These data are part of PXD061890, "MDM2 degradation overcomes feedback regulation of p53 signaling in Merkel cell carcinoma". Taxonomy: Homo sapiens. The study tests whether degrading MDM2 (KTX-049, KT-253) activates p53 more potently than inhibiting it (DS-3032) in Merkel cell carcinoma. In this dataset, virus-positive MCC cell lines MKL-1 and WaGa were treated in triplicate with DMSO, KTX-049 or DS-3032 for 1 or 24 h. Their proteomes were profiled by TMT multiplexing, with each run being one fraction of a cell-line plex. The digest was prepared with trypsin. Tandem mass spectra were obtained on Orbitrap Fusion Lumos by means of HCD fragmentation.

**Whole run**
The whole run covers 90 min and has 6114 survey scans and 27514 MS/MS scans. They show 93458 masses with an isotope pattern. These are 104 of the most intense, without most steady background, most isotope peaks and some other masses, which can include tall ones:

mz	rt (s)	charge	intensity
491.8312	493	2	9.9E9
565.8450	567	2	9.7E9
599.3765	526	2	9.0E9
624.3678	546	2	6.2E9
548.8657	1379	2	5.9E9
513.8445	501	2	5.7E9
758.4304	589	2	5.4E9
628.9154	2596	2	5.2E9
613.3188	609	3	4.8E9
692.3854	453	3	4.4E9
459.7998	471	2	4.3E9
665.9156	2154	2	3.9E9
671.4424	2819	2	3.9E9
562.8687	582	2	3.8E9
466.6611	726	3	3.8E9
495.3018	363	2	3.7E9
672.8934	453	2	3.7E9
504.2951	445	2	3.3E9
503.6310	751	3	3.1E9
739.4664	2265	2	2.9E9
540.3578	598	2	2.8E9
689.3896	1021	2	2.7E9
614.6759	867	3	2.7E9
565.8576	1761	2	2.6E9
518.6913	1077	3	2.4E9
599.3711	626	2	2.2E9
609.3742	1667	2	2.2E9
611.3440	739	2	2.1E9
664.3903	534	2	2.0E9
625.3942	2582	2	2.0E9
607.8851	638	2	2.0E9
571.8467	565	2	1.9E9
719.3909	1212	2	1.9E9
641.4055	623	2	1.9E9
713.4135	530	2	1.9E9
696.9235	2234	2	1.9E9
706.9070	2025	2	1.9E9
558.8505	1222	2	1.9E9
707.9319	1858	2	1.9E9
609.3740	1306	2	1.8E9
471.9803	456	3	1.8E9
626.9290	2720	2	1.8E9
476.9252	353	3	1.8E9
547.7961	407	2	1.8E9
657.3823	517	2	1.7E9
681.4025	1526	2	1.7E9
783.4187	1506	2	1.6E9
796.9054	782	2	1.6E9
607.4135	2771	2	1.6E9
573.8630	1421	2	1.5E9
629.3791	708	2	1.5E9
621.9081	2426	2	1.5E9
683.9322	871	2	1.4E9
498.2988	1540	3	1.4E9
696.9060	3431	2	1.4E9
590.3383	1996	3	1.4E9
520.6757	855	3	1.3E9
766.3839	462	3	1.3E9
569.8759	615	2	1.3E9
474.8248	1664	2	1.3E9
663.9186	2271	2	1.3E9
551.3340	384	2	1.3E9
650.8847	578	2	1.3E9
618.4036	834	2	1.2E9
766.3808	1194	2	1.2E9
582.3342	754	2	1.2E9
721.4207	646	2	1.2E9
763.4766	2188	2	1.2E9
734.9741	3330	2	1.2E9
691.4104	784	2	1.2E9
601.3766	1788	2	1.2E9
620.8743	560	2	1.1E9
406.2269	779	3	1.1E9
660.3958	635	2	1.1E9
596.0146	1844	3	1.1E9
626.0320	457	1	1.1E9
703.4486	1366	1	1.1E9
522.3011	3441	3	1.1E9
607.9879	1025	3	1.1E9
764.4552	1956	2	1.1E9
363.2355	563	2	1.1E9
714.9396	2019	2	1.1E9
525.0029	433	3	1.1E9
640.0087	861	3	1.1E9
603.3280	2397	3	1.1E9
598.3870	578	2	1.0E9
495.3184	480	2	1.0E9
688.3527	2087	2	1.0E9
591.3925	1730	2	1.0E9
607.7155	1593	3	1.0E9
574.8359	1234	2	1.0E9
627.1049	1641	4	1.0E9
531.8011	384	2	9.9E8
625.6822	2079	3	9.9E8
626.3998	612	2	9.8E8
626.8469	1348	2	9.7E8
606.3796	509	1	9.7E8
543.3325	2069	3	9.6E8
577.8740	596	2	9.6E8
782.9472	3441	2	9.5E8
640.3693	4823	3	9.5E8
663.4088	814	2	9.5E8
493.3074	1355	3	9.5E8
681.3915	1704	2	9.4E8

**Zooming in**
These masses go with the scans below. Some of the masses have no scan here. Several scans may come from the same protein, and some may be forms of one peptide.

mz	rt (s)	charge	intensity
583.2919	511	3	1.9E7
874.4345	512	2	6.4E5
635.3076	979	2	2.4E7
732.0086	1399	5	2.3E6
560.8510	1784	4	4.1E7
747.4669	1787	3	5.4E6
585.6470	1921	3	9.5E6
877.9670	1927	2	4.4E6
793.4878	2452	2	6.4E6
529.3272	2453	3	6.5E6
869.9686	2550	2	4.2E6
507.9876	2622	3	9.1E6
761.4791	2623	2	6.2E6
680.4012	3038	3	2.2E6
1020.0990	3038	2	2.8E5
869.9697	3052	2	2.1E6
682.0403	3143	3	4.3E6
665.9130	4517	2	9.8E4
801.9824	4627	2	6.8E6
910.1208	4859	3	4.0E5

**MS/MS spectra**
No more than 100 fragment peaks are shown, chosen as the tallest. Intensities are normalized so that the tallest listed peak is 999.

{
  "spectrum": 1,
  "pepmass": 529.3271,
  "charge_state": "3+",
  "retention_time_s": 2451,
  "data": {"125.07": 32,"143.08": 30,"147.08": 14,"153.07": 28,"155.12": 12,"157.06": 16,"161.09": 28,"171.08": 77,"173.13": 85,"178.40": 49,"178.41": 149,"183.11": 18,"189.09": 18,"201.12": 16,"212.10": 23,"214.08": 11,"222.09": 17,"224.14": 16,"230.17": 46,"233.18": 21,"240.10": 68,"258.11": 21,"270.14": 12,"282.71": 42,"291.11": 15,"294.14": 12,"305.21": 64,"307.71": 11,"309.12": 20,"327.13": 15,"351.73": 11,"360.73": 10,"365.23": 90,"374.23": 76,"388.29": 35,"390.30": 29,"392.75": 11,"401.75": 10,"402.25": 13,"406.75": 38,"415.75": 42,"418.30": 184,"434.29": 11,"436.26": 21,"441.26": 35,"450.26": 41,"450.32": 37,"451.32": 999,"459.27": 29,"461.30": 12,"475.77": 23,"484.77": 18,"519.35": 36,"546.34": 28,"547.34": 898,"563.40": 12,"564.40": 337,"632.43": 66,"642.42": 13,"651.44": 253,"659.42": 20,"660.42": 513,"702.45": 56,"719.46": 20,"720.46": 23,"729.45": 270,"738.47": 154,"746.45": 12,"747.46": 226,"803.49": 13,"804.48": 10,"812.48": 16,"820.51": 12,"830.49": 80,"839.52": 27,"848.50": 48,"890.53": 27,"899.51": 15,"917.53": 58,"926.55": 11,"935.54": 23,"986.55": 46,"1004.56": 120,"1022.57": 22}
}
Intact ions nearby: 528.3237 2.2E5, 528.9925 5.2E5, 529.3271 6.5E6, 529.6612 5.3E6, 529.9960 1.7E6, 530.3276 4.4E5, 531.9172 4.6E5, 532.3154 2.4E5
Candidate sequences:
1) [TMTpro]-LEISTSSLK[TMTpro] [99%]
Source protein: Aftiphilin (AFTPH, Q6ULP2)
Fragment matches:
  161.09 internal-ST-CO
  171.08 internal-ST-H2O
  173.13 internal-IS-CO
  183.11 internal-IS-H2O
  189.09 internal-ST
  201.12 internal-IS
  282.71 y_2^2
  305.21 whole tag
  360.73 y_4-H2O^2
  390.30 a_1
  418.30 b_1
  434.29 y_1-NH3
  451.32 y_1
  519.35 a_2
  547.34 b_2
  564.40 y_2
  632.43 a_3
  642.42 b_3-H2O
  651.44 y_3
  660.42 b_3
  719.46 a_4
  720.46 y_4-H2O
  729.45 b_4-H2O
  738.47 y_4
  747.46 b_4
  820.51 a_5
  830.49 b_5-H2O
  839.52 y_5
  848.50 b_5
  917.53 b_6-H2O
  926.55 y_6
  935.54 b_6
  1004.56 b_7-H2O
  1022.57 b_7

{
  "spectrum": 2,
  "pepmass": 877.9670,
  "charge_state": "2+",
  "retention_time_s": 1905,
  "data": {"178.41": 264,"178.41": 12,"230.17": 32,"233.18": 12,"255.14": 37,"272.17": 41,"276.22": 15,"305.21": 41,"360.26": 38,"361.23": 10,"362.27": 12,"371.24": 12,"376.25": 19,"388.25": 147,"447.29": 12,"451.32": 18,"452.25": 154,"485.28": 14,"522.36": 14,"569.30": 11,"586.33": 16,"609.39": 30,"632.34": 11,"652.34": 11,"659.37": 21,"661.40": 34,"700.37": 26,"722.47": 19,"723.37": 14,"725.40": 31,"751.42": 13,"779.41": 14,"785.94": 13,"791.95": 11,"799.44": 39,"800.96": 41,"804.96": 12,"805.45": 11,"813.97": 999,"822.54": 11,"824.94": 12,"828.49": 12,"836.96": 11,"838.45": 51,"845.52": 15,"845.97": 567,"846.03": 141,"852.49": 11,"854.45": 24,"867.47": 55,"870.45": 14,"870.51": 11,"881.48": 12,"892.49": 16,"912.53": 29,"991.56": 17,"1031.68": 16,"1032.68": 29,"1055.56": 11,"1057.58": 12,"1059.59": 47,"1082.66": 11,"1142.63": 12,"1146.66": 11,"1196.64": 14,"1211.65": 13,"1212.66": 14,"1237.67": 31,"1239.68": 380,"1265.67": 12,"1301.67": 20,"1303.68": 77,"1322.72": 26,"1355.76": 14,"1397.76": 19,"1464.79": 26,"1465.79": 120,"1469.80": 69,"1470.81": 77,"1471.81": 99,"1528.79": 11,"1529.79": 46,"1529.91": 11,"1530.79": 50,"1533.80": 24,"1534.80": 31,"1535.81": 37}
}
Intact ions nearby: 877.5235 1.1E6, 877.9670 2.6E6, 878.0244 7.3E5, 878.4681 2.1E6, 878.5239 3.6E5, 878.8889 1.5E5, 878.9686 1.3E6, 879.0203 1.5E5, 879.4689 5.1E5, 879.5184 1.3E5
Candidate sequences:
1) [TMTpro]-M[Oxidation]PM[Oxidation]FIVNTNVPR [90%]
Source protein: Macrophage migration inhibitory factor (MIF, P14174)
Fragment matches:
  255.14 y_2-NH3
  272.17 y_2
  305.21 whole tag
  371.24 y_3
  452.25 b_1
  485.28 y_4
  569.30 y_5-NH3
  586.33 y_5
  632.34 b_3-CH4SO
  652.34 y_11^2
  700.37 y_6
  779.41 b_4-CH4SO
  799.44 y_7
  845.97 precursor-CH4SO^2
  892.49 b_5-CH4SO
  912.53 y_8
  991.56 b_6-CH4SO
  1055.56 b_6
  1059.59 y_9
  1142.63 y_10-CH4SO
  1239.68 y_11-CH4SO
  1303.68 y_11

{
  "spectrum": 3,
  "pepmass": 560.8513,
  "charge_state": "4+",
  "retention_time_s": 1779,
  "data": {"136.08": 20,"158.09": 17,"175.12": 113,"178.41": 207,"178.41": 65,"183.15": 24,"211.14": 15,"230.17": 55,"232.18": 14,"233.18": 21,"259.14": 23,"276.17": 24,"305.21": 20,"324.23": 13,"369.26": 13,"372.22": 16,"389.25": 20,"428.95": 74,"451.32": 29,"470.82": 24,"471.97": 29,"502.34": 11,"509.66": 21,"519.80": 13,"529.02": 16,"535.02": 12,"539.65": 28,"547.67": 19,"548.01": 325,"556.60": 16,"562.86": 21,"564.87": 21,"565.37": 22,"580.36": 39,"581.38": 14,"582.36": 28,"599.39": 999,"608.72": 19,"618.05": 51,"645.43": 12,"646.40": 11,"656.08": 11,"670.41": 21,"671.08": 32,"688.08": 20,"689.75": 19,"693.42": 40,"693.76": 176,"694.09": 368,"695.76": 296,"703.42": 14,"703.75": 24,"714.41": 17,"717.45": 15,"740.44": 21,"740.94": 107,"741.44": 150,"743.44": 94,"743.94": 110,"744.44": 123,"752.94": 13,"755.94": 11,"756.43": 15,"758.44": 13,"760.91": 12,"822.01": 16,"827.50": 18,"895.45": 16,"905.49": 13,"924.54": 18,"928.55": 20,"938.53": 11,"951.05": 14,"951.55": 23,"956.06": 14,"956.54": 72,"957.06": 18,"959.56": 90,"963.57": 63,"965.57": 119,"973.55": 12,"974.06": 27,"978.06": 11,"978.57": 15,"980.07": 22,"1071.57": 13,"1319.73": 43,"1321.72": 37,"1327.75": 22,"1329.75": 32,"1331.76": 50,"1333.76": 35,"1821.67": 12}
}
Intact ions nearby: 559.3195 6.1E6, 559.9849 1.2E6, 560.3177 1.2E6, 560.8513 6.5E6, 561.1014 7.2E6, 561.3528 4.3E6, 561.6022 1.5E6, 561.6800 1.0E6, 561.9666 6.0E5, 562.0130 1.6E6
Candidate sequences:
1) [TMTpro]-K[TMTpro]K[TMTpro]DELDPLLTR [99%]
Source protein: Pre-mRNA-splicing factor CWC22 homolog (CWC22, Q9HCG8)
Fragment matches:
  158.09 y_1-NH3
  175.12 y_1
  183.15 internal-PL-CO
  211.14 internal-PL
  259.14 y_2-NH3
  276.17 y_2
  305.21 whole tag
  324.23 internal-PLL
  369.26 b_1^2
  372.22 y_3-NH3
  389.25 y_3
  428.95 b_3^3
  471.97 b_4^3
  502.34 y_4
  509.66 b_5^3
  548.01 b_6^3
  556.60 precursor-NH3^4
  580.36 b_7^3
  581.38 y_5-H2O
  582.36 y_5-NH3
  599.39 y_5
  618.05 b_8^3
  714.41 y_6
  827.50 y_7
  938.53 y_8-H2O
  956.54 y_8
  1071.57 y_9

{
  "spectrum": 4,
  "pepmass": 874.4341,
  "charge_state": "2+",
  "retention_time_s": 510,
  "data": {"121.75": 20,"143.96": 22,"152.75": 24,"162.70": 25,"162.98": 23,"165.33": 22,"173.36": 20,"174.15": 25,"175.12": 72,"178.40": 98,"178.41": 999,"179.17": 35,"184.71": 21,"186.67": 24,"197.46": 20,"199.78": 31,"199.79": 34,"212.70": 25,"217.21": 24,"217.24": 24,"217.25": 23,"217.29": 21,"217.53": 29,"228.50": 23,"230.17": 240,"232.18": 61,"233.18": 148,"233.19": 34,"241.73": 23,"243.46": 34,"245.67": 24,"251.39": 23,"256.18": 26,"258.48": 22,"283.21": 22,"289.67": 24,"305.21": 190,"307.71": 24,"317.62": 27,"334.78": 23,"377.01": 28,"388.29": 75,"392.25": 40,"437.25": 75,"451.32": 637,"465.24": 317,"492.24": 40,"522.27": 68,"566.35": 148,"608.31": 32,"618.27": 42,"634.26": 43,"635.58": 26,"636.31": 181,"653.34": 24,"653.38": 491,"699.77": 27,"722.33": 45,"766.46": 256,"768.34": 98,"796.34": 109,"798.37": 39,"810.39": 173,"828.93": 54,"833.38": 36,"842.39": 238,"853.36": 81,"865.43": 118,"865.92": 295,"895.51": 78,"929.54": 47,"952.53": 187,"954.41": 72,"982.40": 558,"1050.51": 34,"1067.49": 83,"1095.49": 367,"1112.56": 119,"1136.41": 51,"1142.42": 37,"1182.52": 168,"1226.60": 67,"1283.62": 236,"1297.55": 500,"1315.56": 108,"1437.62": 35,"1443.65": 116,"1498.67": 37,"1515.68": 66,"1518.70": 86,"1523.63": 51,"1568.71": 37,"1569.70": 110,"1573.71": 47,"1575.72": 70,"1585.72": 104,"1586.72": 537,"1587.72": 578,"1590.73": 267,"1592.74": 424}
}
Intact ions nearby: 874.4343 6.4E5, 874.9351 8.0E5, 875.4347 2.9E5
Candidate sequences:
1) [TMTpro]-C[Carbamidomethyl]GNC[Carbamidomethyl]GEISDK[TMTpro] [99%]
Source protein: CXXC motif containing zinc binding protein (CZIB, Q9NWV4)
Fragment matches:
  305.21 whole tag
  437.25 a_1
  451.32 y_1
  465.24 b_1
  522.27 b_2
  566.35 y_2
  608.31 a_3
  636.31 b_3
  653.38 y_3
  766.46 y_4
  768.34 a_4
  796.34 b_4
  853.36 b_5
  865.43 precursor-H2O^2
  865.92 precursor-NH3^2
  895.51 y_5
  952.53 y_6
  954.41 a_6
  982.40 b_6
  1067.49 a_7
  1095.49 b_7
  1112.56 y_7
  1182.52 b_8
  1226.60 y_8
  1283.62 y_9
  1297.55 b_9

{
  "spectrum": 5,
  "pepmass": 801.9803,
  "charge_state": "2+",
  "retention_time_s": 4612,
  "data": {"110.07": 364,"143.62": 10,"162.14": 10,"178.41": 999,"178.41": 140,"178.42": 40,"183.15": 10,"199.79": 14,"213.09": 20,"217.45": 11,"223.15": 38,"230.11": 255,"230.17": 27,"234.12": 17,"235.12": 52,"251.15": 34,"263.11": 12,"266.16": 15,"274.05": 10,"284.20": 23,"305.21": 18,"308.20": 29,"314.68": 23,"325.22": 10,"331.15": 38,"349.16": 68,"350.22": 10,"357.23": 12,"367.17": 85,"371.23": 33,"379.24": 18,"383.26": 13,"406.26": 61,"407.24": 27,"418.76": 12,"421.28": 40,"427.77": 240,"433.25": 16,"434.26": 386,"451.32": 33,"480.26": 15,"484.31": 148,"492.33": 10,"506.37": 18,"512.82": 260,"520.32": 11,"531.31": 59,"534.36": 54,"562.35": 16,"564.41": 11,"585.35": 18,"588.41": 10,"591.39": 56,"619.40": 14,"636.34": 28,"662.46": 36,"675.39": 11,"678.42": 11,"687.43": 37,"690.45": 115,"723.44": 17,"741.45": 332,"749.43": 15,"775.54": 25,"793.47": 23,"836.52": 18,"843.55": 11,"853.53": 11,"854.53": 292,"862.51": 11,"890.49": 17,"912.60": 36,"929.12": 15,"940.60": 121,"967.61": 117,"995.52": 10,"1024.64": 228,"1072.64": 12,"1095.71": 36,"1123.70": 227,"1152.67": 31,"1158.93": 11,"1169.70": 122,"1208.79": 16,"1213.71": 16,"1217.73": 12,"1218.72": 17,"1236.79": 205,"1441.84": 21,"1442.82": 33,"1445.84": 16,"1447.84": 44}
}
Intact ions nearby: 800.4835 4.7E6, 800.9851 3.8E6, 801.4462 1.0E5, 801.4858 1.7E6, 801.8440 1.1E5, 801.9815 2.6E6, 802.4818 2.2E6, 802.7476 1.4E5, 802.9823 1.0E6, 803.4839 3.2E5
Candidate sequences:
1) [TMTpro]-EPPLLLGVLHPN [99%]
Source protein: Adipocyte plasma membrane-associated protein (APMAP, Q9HDC9)
Fragment matches:
  110.07 imm(H)
  213.09 y_2-NH3
  223.15 internal-LH-CO
  230.11 y_2
  235.12 internal-HP
  251.15 internal-LH
  284.20 internal-LLG
  305.21 whole tag
  308.20 internal-PPL
  349.16 y_3-H2O
  350.22 internal-VLH
  367.17 y_3
  383.26 internal-LLGV
  406.26 a_1
  407.24 internal-GVLH
  421.28 internal-PPLL
  434.26 b_1
  480.26 y_4
  531.31 b_2
  534.36 internal-PPLLL
  585.35 y_11^2
  591.39 internal-PPLLLG
  636.34 y_6
  678.42 b_10-H2O^2
  687.43 b_10^2
  723.44 b_4-H2O
  741.45 b_4
  749.43 y_7
  793.47 precursor-NH3^2
  836.52 b_5-H2O
  854.53 b_5
  862.51 y_8
  967.61 b_6
  1024.64 b_7
  1095.71 a_8
  1123.70 b_8
  1152.67 y_11-NH3
  1169.70 y_11
  1208.79 a_9
  1236.79 b_9

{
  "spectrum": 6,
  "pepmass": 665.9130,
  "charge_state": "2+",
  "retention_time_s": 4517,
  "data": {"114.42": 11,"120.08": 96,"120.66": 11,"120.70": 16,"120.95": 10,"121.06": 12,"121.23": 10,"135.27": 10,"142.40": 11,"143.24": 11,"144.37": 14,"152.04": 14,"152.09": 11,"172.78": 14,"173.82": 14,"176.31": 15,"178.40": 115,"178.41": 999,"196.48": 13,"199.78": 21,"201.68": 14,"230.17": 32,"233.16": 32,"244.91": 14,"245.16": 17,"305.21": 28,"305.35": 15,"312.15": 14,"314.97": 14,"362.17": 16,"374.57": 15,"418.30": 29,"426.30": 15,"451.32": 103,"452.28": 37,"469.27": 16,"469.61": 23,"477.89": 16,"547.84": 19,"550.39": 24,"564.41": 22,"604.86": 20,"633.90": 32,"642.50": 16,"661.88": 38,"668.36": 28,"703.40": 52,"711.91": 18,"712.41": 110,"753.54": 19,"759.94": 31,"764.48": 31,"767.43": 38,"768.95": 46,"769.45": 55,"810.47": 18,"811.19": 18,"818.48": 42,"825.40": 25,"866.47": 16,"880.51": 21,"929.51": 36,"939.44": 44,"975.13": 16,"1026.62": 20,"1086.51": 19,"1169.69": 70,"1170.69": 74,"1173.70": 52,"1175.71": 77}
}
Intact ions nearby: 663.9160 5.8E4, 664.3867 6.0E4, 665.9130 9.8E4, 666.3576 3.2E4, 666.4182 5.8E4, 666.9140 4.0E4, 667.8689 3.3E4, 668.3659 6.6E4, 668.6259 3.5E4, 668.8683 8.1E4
Candidate sequences: no confident match

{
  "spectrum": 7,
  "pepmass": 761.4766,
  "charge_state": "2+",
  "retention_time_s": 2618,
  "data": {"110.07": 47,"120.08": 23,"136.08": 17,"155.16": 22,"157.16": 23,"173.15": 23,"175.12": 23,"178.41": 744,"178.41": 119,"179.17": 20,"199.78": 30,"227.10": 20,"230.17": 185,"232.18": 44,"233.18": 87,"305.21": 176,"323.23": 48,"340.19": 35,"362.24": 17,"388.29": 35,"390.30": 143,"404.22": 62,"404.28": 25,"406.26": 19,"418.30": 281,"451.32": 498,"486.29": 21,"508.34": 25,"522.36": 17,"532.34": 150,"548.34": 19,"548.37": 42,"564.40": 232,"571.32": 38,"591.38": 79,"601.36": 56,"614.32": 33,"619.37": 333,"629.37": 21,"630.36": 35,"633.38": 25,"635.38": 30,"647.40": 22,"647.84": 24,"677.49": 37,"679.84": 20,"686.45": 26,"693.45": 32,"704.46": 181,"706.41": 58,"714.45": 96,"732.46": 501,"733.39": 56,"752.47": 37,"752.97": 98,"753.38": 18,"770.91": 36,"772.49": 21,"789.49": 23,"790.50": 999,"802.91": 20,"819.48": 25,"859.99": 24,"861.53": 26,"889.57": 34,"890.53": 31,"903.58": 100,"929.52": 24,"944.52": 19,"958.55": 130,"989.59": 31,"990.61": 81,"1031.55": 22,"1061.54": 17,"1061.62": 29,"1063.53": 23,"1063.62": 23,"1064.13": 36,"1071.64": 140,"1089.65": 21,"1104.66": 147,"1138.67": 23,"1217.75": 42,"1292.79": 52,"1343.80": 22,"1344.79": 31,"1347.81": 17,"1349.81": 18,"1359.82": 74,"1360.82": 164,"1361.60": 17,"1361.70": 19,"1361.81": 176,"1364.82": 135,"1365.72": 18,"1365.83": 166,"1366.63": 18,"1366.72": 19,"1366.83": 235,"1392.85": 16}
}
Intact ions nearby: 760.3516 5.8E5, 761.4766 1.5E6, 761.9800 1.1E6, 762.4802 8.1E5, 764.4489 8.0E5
Candidate sequences:
1) [TMTpro]-INSLPEIK[TMTpro] [99%]
Source protein: E3 ubiquitin-protein ligase RNF139 (RNF139, Q8WU17)
Fragment matches:
  227.10 internal-PE
  305.21 whole tag
  340.19 internal-LPE
  390.30 a_1
  418.30 b_1
  451.32 y_1
  532.34 b_2
  564.40 y_2
  591.38 a_3
  601.36 b_3-H2O
  619.37 b_3
  693.45 y_3
  704.46 a_4
  714.45 b_4-H2O
  732.46 b_4
  752.47 precursor-H2O^2
  752.97 precursor-NH3^2
  772.49 y_4-H2O
  790.50 y_4
  903.58 y_5
  958.55 b_6
  990.61 y_6
  1071.64 b_7
  1104.66 y_7

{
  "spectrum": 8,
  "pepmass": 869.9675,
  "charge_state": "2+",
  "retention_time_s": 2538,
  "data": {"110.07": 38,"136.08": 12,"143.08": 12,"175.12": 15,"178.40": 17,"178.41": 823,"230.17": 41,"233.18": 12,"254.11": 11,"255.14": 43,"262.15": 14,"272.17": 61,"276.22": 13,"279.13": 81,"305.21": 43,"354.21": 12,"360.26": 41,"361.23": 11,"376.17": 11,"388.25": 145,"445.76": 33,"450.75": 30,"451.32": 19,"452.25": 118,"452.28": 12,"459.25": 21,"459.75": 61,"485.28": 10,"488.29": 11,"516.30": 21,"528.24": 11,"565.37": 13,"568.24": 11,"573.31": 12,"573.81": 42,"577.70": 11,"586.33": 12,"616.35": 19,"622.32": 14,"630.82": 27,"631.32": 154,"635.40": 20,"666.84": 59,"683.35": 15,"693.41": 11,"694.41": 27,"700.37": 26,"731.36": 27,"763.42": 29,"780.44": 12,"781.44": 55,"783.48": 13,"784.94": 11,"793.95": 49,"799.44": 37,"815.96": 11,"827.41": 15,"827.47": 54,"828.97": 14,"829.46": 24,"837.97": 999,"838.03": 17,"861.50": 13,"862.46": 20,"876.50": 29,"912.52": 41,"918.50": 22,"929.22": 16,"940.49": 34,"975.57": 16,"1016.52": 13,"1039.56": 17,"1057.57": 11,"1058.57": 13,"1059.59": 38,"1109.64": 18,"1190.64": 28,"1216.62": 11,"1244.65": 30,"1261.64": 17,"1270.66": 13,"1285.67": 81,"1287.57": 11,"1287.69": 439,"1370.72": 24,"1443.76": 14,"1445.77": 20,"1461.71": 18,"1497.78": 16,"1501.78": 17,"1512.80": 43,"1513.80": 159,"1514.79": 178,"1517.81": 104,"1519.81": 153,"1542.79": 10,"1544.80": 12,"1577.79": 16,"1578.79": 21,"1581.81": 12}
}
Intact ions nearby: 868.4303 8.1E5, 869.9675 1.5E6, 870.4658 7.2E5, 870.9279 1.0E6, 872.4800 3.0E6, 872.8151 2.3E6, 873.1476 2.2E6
Compared with scan 2, the neutral mass is about 16.00 Da lighter. The peaks in common include scan 2's b_1, y_2, y_4, y_5, y_6, y_7, y_8 and y_9. Moved by the same mass: scan 2's b_6 to 1039.56, y_11 to 1287.69.
Candidate sequences:
1) [TMTpro]-M[Oxidation]PMFIVNTNVPR [99%]
Source protein: Macrophage migration inhibitory factor (MIF, P14174)
Fragment matches:
  175.12 y_1
  255.14 y_2-NH3
  272.17 y_2
  305.21 whole tag
  354.21 y_3-NH3
  452.25 b_1
  485.28 y_4
  586.33 y_5
  616.35 b_3-CH4SO
  683.35 y_6-NH3
  700.37 y_6
  763.42 b_4-CH4SO
  799.44 y_7
  827.41 b_4
  837.97 precursor-CH4SO^2
  876.50 b_5-CH4SO
  912.52 y_8
  940.49 b_5
  975.57 b_6-CH4SO
  1039.56 b_6
  1059.59 y_9
  1190.64 y_10
  1270.66 y_11-NH3
  1287.69 y_11

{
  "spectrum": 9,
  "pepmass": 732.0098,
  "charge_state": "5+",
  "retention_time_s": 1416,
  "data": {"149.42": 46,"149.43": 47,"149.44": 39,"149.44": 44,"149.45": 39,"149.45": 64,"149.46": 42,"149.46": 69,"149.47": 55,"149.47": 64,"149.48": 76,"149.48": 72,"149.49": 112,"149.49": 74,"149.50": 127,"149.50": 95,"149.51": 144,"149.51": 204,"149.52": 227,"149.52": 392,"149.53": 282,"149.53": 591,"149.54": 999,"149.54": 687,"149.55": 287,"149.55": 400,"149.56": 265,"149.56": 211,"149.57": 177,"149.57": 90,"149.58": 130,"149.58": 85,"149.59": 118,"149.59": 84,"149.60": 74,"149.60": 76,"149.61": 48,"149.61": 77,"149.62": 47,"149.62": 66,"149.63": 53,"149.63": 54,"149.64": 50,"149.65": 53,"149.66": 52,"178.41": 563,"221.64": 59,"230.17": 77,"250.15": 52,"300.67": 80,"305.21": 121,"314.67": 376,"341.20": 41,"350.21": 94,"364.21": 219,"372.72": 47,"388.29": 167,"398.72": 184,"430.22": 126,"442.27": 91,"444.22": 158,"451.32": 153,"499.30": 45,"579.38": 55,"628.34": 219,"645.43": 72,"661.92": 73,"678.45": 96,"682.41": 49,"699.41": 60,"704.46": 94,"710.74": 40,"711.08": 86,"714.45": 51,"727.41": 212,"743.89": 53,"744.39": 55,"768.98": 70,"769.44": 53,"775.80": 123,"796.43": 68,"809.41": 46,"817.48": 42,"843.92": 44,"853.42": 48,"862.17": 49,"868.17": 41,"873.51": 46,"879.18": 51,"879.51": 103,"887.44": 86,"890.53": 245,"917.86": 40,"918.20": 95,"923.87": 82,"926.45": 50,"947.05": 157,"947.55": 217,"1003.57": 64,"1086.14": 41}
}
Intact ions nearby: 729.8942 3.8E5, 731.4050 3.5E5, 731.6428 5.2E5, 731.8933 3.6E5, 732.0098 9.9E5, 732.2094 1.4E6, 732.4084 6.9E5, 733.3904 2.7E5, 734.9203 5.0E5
Candidate sequences: no confident match

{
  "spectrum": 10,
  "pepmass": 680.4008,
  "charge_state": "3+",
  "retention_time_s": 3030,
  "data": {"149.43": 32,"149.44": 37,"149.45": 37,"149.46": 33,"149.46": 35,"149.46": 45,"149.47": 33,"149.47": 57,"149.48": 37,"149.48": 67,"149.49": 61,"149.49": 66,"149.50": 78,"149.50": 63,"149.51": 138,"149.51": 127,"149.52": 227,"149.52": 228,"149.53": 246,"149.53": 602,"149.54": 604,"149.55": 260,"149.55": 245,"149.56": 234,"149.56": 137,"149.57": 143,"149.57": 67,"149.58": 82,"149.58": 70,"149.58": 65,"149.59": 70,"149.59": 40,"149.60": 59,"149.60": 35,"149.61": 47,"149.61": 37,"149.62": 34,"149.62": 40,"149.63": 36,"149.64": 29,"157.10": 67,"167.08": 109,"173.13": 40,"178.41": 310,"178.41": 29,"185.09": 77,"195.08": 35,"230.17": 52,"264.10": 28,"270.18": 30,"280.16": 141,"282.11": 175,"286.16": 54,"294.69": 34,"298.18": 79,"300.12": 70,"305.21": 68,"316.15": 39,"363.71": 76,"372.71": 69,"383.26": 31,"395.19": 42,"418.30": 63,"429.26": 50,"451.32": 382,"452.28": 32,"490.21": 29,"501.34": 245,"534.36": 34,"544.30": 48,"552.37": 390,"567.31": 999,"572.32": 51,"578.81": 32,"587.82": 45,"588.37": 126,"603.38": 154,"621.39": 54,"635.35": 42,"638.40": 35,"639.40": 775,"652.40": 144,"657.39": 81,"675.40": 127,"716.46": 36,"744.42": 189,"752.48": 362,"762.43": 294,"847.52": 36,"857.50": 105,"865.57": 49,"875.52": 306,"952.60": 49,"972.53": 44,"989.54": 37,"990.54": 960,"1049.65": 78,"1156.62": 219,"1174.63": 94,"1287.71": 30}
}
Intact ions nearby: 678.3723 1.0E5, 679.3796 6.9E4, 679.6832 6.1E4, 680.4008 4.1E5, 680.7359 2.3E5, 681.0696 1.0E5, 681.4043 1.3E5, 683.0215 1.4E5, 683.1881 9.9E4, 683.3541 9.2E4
Candidate sequences:
1) [TMTpro]-PVSSSIDPSLLSTK[TMTpro] [99%]
Source protein: Neuron navigator 1 (NAV1, Q8NEY1)
Fragment matches:
  280.16 internal-PSL-H2O
  282.11 internal-DPS-H2O
  298.18 internal-PSL
  300.12 internal-DPS
  305.21 whole tag
  316.15 internal-SID
  451.32 y_1
  501.34 b_2
  534.36 y_2-H2O
  552.37 y_2
  588.37 b_3
  621.39 y_3-H2O
  639.40 y_3
  657.39 b_4-H2O
  675.40 b_4
  744.42 b_5-H2O
  752.48 y_4
  762.43 b_5
  847.52 a_6
  857.50 b_6-H2O
  865.57 y_5
  875.52 b_6
  952.60 y_6
  972.53 b_7-H2O
  990.54 b_7
  1049.65 y_7
  1156.62 b_9-H2O
  1174.63 b_9
  1287.71 b_10

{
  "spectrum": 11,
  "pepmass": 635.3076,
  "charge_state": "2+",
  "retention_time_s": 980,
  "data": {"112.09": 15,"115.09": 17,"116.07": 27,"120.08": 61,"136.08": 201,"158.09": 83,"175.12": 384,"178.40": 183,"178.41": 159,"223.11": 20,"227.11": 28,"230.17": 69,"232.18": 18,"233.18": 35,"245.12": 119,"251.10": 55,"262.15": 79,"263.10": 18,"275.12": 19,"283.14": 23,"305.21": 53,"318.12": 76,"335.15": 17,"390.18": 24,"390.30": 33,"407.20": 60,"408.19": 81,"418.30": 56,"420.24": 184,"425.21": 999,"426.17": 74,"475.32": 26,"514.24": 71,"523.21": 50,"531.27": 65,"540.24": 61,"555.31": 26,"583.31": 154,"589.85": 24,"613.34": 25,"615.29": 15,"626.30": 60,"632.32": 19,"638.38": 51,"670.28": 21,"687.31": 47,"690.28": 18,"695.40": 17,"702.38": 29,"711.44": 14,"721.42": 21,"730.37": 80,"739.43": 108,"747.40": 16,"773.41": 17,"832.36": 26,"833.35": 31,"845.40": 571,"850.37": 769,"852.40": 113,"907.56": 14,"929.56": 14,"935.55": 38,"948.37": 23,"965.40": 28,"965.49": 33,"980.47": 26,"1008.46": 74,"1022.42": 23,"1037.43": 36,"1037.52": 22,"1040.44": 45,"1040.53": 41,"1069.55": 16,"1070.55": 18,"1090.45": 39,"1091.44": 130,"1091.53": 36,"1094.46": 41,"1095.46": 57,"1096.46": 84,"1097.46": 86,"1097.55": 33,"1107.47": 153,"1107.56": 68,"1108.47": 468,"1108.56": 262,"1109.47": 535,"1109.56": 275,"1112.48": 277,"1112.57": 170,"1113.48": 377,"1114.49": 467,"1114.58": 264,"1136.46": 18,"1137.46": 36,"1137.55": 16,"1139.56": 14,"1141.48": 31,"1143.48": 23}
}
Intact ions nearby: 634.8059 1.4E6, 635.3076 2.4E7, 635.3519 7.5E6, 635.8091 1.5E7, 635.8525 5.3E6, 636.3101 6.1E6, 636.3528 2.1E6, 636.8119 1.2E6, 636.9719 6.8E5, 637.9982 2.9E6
Candidate sequences:
1) [TMTpro]-DYFDYSR [99%]
Source protein: Pre-mRNA-splicing factor CWC22 homolog (CWC22, Q9HCG8)
Fragment matches:
  112.09 imm(R-NH3)
  120.08 imm(F)
  136.08 imm(Y)
  158.09 y_1-NH3
  175.12 y_1
  223.11 internal-YS-CO
  245.12 y_2-NH3
  251.10 internal-YS
  262.15 y_2
  263.10 internal-FD
  305.21 whole tag
  335.15 y_5-H2O^2
  407.20 y_3-H2O
  408.19 y_3-NH3
  420.24 b_1
  425.21 y_3
  426.17 internal-YFD
  523.21 y_4-NH3
  540.24 y_4
  555.31 a_2
  583.31 b_2
  626.30 precursor-H2O^2
  670.28 y_5-NH3
  687.31 y_5
  702.38 a_3
  730.37 b_3
  832.36 y_6-H2O
  833.35 y_6-NH3
  845.40 b_4
  850.37 y_6
  980.47 a_5
  1008.46 b_5
Probably co-isolated: [TMTpro]-LGYTPVC[Carbamidomethyl]R, 2+, precursor 635.35. Ions: b_2 475.32, y_4 531.27, y_5 632.32, b_3 638.38, b_4 739.43, y_7 852.40, b_6 935.55

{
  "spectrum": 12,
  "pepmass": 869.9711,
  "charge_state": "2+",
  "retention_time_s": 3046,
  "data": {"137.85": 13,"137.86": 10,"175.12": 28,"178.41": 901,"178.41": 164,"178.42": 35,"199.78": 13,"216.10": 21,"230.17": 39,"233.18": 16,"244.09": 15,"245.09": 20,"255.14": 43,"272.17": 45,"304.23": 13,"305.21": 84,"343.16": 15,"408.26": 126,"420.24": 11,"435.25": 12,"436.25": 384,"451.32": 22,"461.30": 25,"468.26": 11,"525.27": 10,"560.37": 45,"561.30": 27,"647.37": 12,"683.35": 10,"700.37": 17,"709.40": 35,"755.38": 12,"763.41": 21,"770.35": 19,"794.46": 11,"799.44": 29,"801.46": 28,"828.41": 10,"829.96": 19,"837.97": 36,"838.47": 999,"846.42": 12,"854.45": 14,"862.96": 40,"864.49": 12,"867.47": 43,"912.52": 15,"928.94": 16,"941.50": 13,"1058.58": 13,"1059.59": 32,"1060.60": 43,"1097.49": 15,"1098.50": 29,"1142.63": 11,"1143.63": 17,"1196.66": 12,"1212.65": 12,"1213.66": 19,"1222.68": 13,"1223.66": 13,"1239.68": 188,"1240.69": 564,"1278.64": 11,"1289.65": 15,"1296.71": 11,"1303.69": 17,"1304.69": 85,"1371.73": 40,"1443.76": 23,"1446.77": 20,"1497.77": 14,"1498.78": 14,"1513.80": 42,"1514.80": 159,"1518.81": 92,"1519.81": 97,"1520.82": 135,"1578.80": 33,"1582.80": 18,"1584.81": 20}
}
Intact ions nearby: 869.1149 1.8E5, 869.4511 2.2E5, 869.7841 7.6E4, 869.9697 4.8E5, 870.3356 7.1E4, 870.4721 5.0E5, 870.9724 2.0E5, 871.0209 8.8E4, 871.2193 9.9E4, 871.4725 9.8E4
The same precursor as scan 8, but 8 min later. A modification may sit on another residue here, which would move the fragments between the two sites. Recurring here: that scan's y_1, y_2, y_6, y_7, y_8 and y_9.
Candidate sequences:
1) [TMTpro]-MPM[Oxidation]FIVNTNVPR [90%]
Source protein: Macrophage migration inhibitory factor (MIF, P14174)
Fragment matches:
  175.12 y_1
  255.14 y_2-NH3
  272.17 y_2
  305.21 whole tag
  408.26 a_1
  436.25 b_1
  468.26 y_4-NH3
  683.35 y_6-NH3
  700.37 y_6
  763.41 b_4-CH4SO
  799.44 y_7
  837.97 precursor-CH4SO^2
  912.52 y_8
  1059.59 y_9
  1142.63 y_10-CH4SO
  1239.68 y_11-CH4SO
  1303.69 y_11

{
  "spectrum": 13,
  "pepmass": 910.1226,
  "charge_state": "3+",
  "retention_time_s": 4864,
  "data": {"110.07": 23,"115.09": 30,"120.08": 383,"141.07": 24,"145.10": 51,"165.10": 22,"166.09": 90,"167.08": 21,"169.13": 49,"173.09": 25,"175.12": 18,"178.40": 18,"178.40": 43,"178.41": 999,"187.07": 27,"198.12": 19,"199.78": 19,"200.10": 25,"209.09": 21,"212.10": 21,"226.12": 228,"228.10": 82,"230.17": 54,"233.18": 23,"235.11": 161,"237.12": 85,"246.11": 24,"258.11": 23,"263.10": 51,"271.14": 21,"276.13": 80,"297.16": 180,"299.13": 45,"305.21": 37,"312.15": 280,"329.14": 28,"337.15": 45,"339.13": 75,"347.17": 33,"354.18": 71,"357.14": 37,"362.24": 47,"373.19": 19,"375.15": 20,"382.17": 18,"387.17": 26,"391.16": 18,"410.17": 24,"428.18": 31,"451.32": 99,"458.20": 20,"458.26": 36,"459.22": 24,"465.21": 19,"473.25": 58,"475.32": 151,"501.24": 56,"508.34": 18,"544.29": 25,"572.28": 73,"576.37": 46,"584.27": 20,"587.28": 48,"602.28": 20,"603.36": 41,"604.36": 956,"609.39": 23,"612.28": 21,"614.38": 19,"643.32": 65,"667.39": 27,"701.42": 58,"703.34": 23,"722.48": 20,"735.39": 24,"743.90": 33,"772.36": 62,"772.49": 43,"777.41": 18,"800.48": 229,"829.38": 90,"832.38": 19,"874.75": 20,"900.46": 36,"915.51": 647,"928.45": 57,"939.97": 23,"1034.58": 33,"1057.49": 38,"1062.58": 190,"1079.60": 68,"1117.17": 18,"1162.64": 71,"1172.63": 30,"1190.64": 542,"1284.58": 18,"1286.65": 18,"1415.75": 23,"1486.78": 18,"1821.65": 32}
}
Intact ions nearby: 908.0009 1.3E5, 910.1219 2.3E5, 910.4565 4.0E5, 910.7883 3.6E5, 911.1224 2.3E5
Candidate sequences:
1) [TMTpro]-GLEPVDFQPQAGFAAEGVESGTAF [99%]
Source protein: CXXC motif containing zinc binding protein (CZIB, Q9NWV4)
Fragment matches:
  120.08 imm(F)
  145.10 internal-TA-CO
  166.09 y_1
  173.09 internal-TA
  187.07 internal-EG
  198.12 internal-QP-CO
  200.10 internal-QA
  226.12 internal-QP
  228.10 internal-SGT-H2O
  235.11 internal-DF-CO
  237.12 y_2
  246.11 internal-SGT
  258.11 internal-AEG
  263.10 internal-DF
  276.13 internal-FQ
  297.16 internal-PQA
  305.21 whole tag
  312.15 internal-PVD
  329.14 internal-AAEG
  347.17 internal-AGFA
  354.18 internal-QPQ
  362.24 b_1
  373.19 internal-FQP
  375.15 internal-ESGT
  391.16 internal-DFQ
  459.22 internal-PVDF
  475.32 b_2
  501.24 internal-FQPQ
  572.28 internal-PQAGFA
  576.37 a_3
  587.28 internal-PVDFQ
  604.36 b_3
  701.42 b_4
  772.49 a_5
  800.48 b_5
  915.51 b_6
  1034.58 a_7
  1062.58 b_7
  1162.64 a_8
  1172.63 b_8-H2O
  1190.64 b_8
  1415.75 b_10
  1486.78 b_11

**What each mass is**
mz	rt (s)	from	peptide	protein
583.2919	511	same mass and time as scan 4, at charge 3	[TMTpro]-C[Carbamidomethyl]GNC[Carbamidomethyl]GEISDK[TMTpro]	CZIB
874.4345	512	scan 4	[TMTpro]-C[Carbamidomethyl]GNC[Carbamidomethyl]GEISDK[TMTpro]	CZIB
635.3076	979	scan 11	[TMTpro]-DYFDYSR	CWC22
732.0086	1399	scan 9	unlabelled	-
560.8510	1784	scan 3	[TMTpro]-K[TMTpro]K[TMTpro]DELDPLLTR	CWC22
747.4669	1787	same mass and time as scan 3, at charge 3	[TMTpro]-K[TMTpro]K[TMTpro]DELDPLLTR	CWC22
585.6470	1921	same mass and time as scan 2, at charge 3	[TMTpro]-M[Oxidation]PM[Oxidation]FIVNTNVPR	MIF
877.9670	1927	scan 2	[TMTpro]-M[Oxidation]PM[Oxidation]FIVNTNVPR	MIF
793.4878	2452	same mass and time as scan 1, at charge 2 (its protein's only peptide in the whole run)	[TMTpro]-LEISTSSLK[TMTpro]	AFTPH (rests on one peptide)
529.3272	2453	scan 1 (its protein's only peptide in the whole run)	[TMTpro]-LEISTSSLK[TMTpro]	AFTPH (rests on one peptide)
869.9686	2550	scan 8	[TMTpro]-M[Oxidation]PMFIVNTNVPR	MIF
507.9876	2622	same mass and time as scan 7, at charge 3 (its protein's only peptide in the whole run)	[TMTpro]-INSLPEIK[TMTpro]	RNF139 (rests on one peptide)
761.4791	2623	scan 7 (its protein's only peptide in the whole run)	[TMTpro]-INSLPEIK[TMTpro]	RNF139 (rests on one peptide)
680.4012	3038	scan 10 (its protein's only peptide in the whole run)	[TMTpro]-PVSSSIDPSLLSTK[TMTpro]	NAV1 (rests on one peptide)
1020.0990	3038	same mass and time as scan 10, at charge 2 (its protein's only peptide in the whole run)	[TMTpro]-PVSSSIDPSLLSTK[TMTpro]	NAV1 (rests on one peptide)
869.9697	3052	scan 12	[TMTpro]-MPM[Oxidation]FIVNTNVPR	MIF
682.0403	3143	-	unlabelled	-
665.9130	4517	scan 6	unlabelled	-
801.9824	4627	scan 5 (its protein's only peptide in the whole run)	[TMTpro]-EPPLLLGVLHPN	APMAP (rests on one peptide)
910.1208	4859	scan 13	[TMTpro]-GLEPVDFQPQAGFAAEGVESGTAF	CZIB

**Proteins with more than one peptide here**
- Scans 3 and 11: 2 peptides of Pre-mRNA-splicing factor CWC22 homolog (CWC22, Q9HCG8). These scans cover residues 44-50 and 118-128 of its 908 residues.
- Scans 4 and 13: 2 peptides of CXXC motif containing zinc binding protein (CZIB, Q9NWV4). These scans cover residues 33-42 and 104-127 of its 160 residues.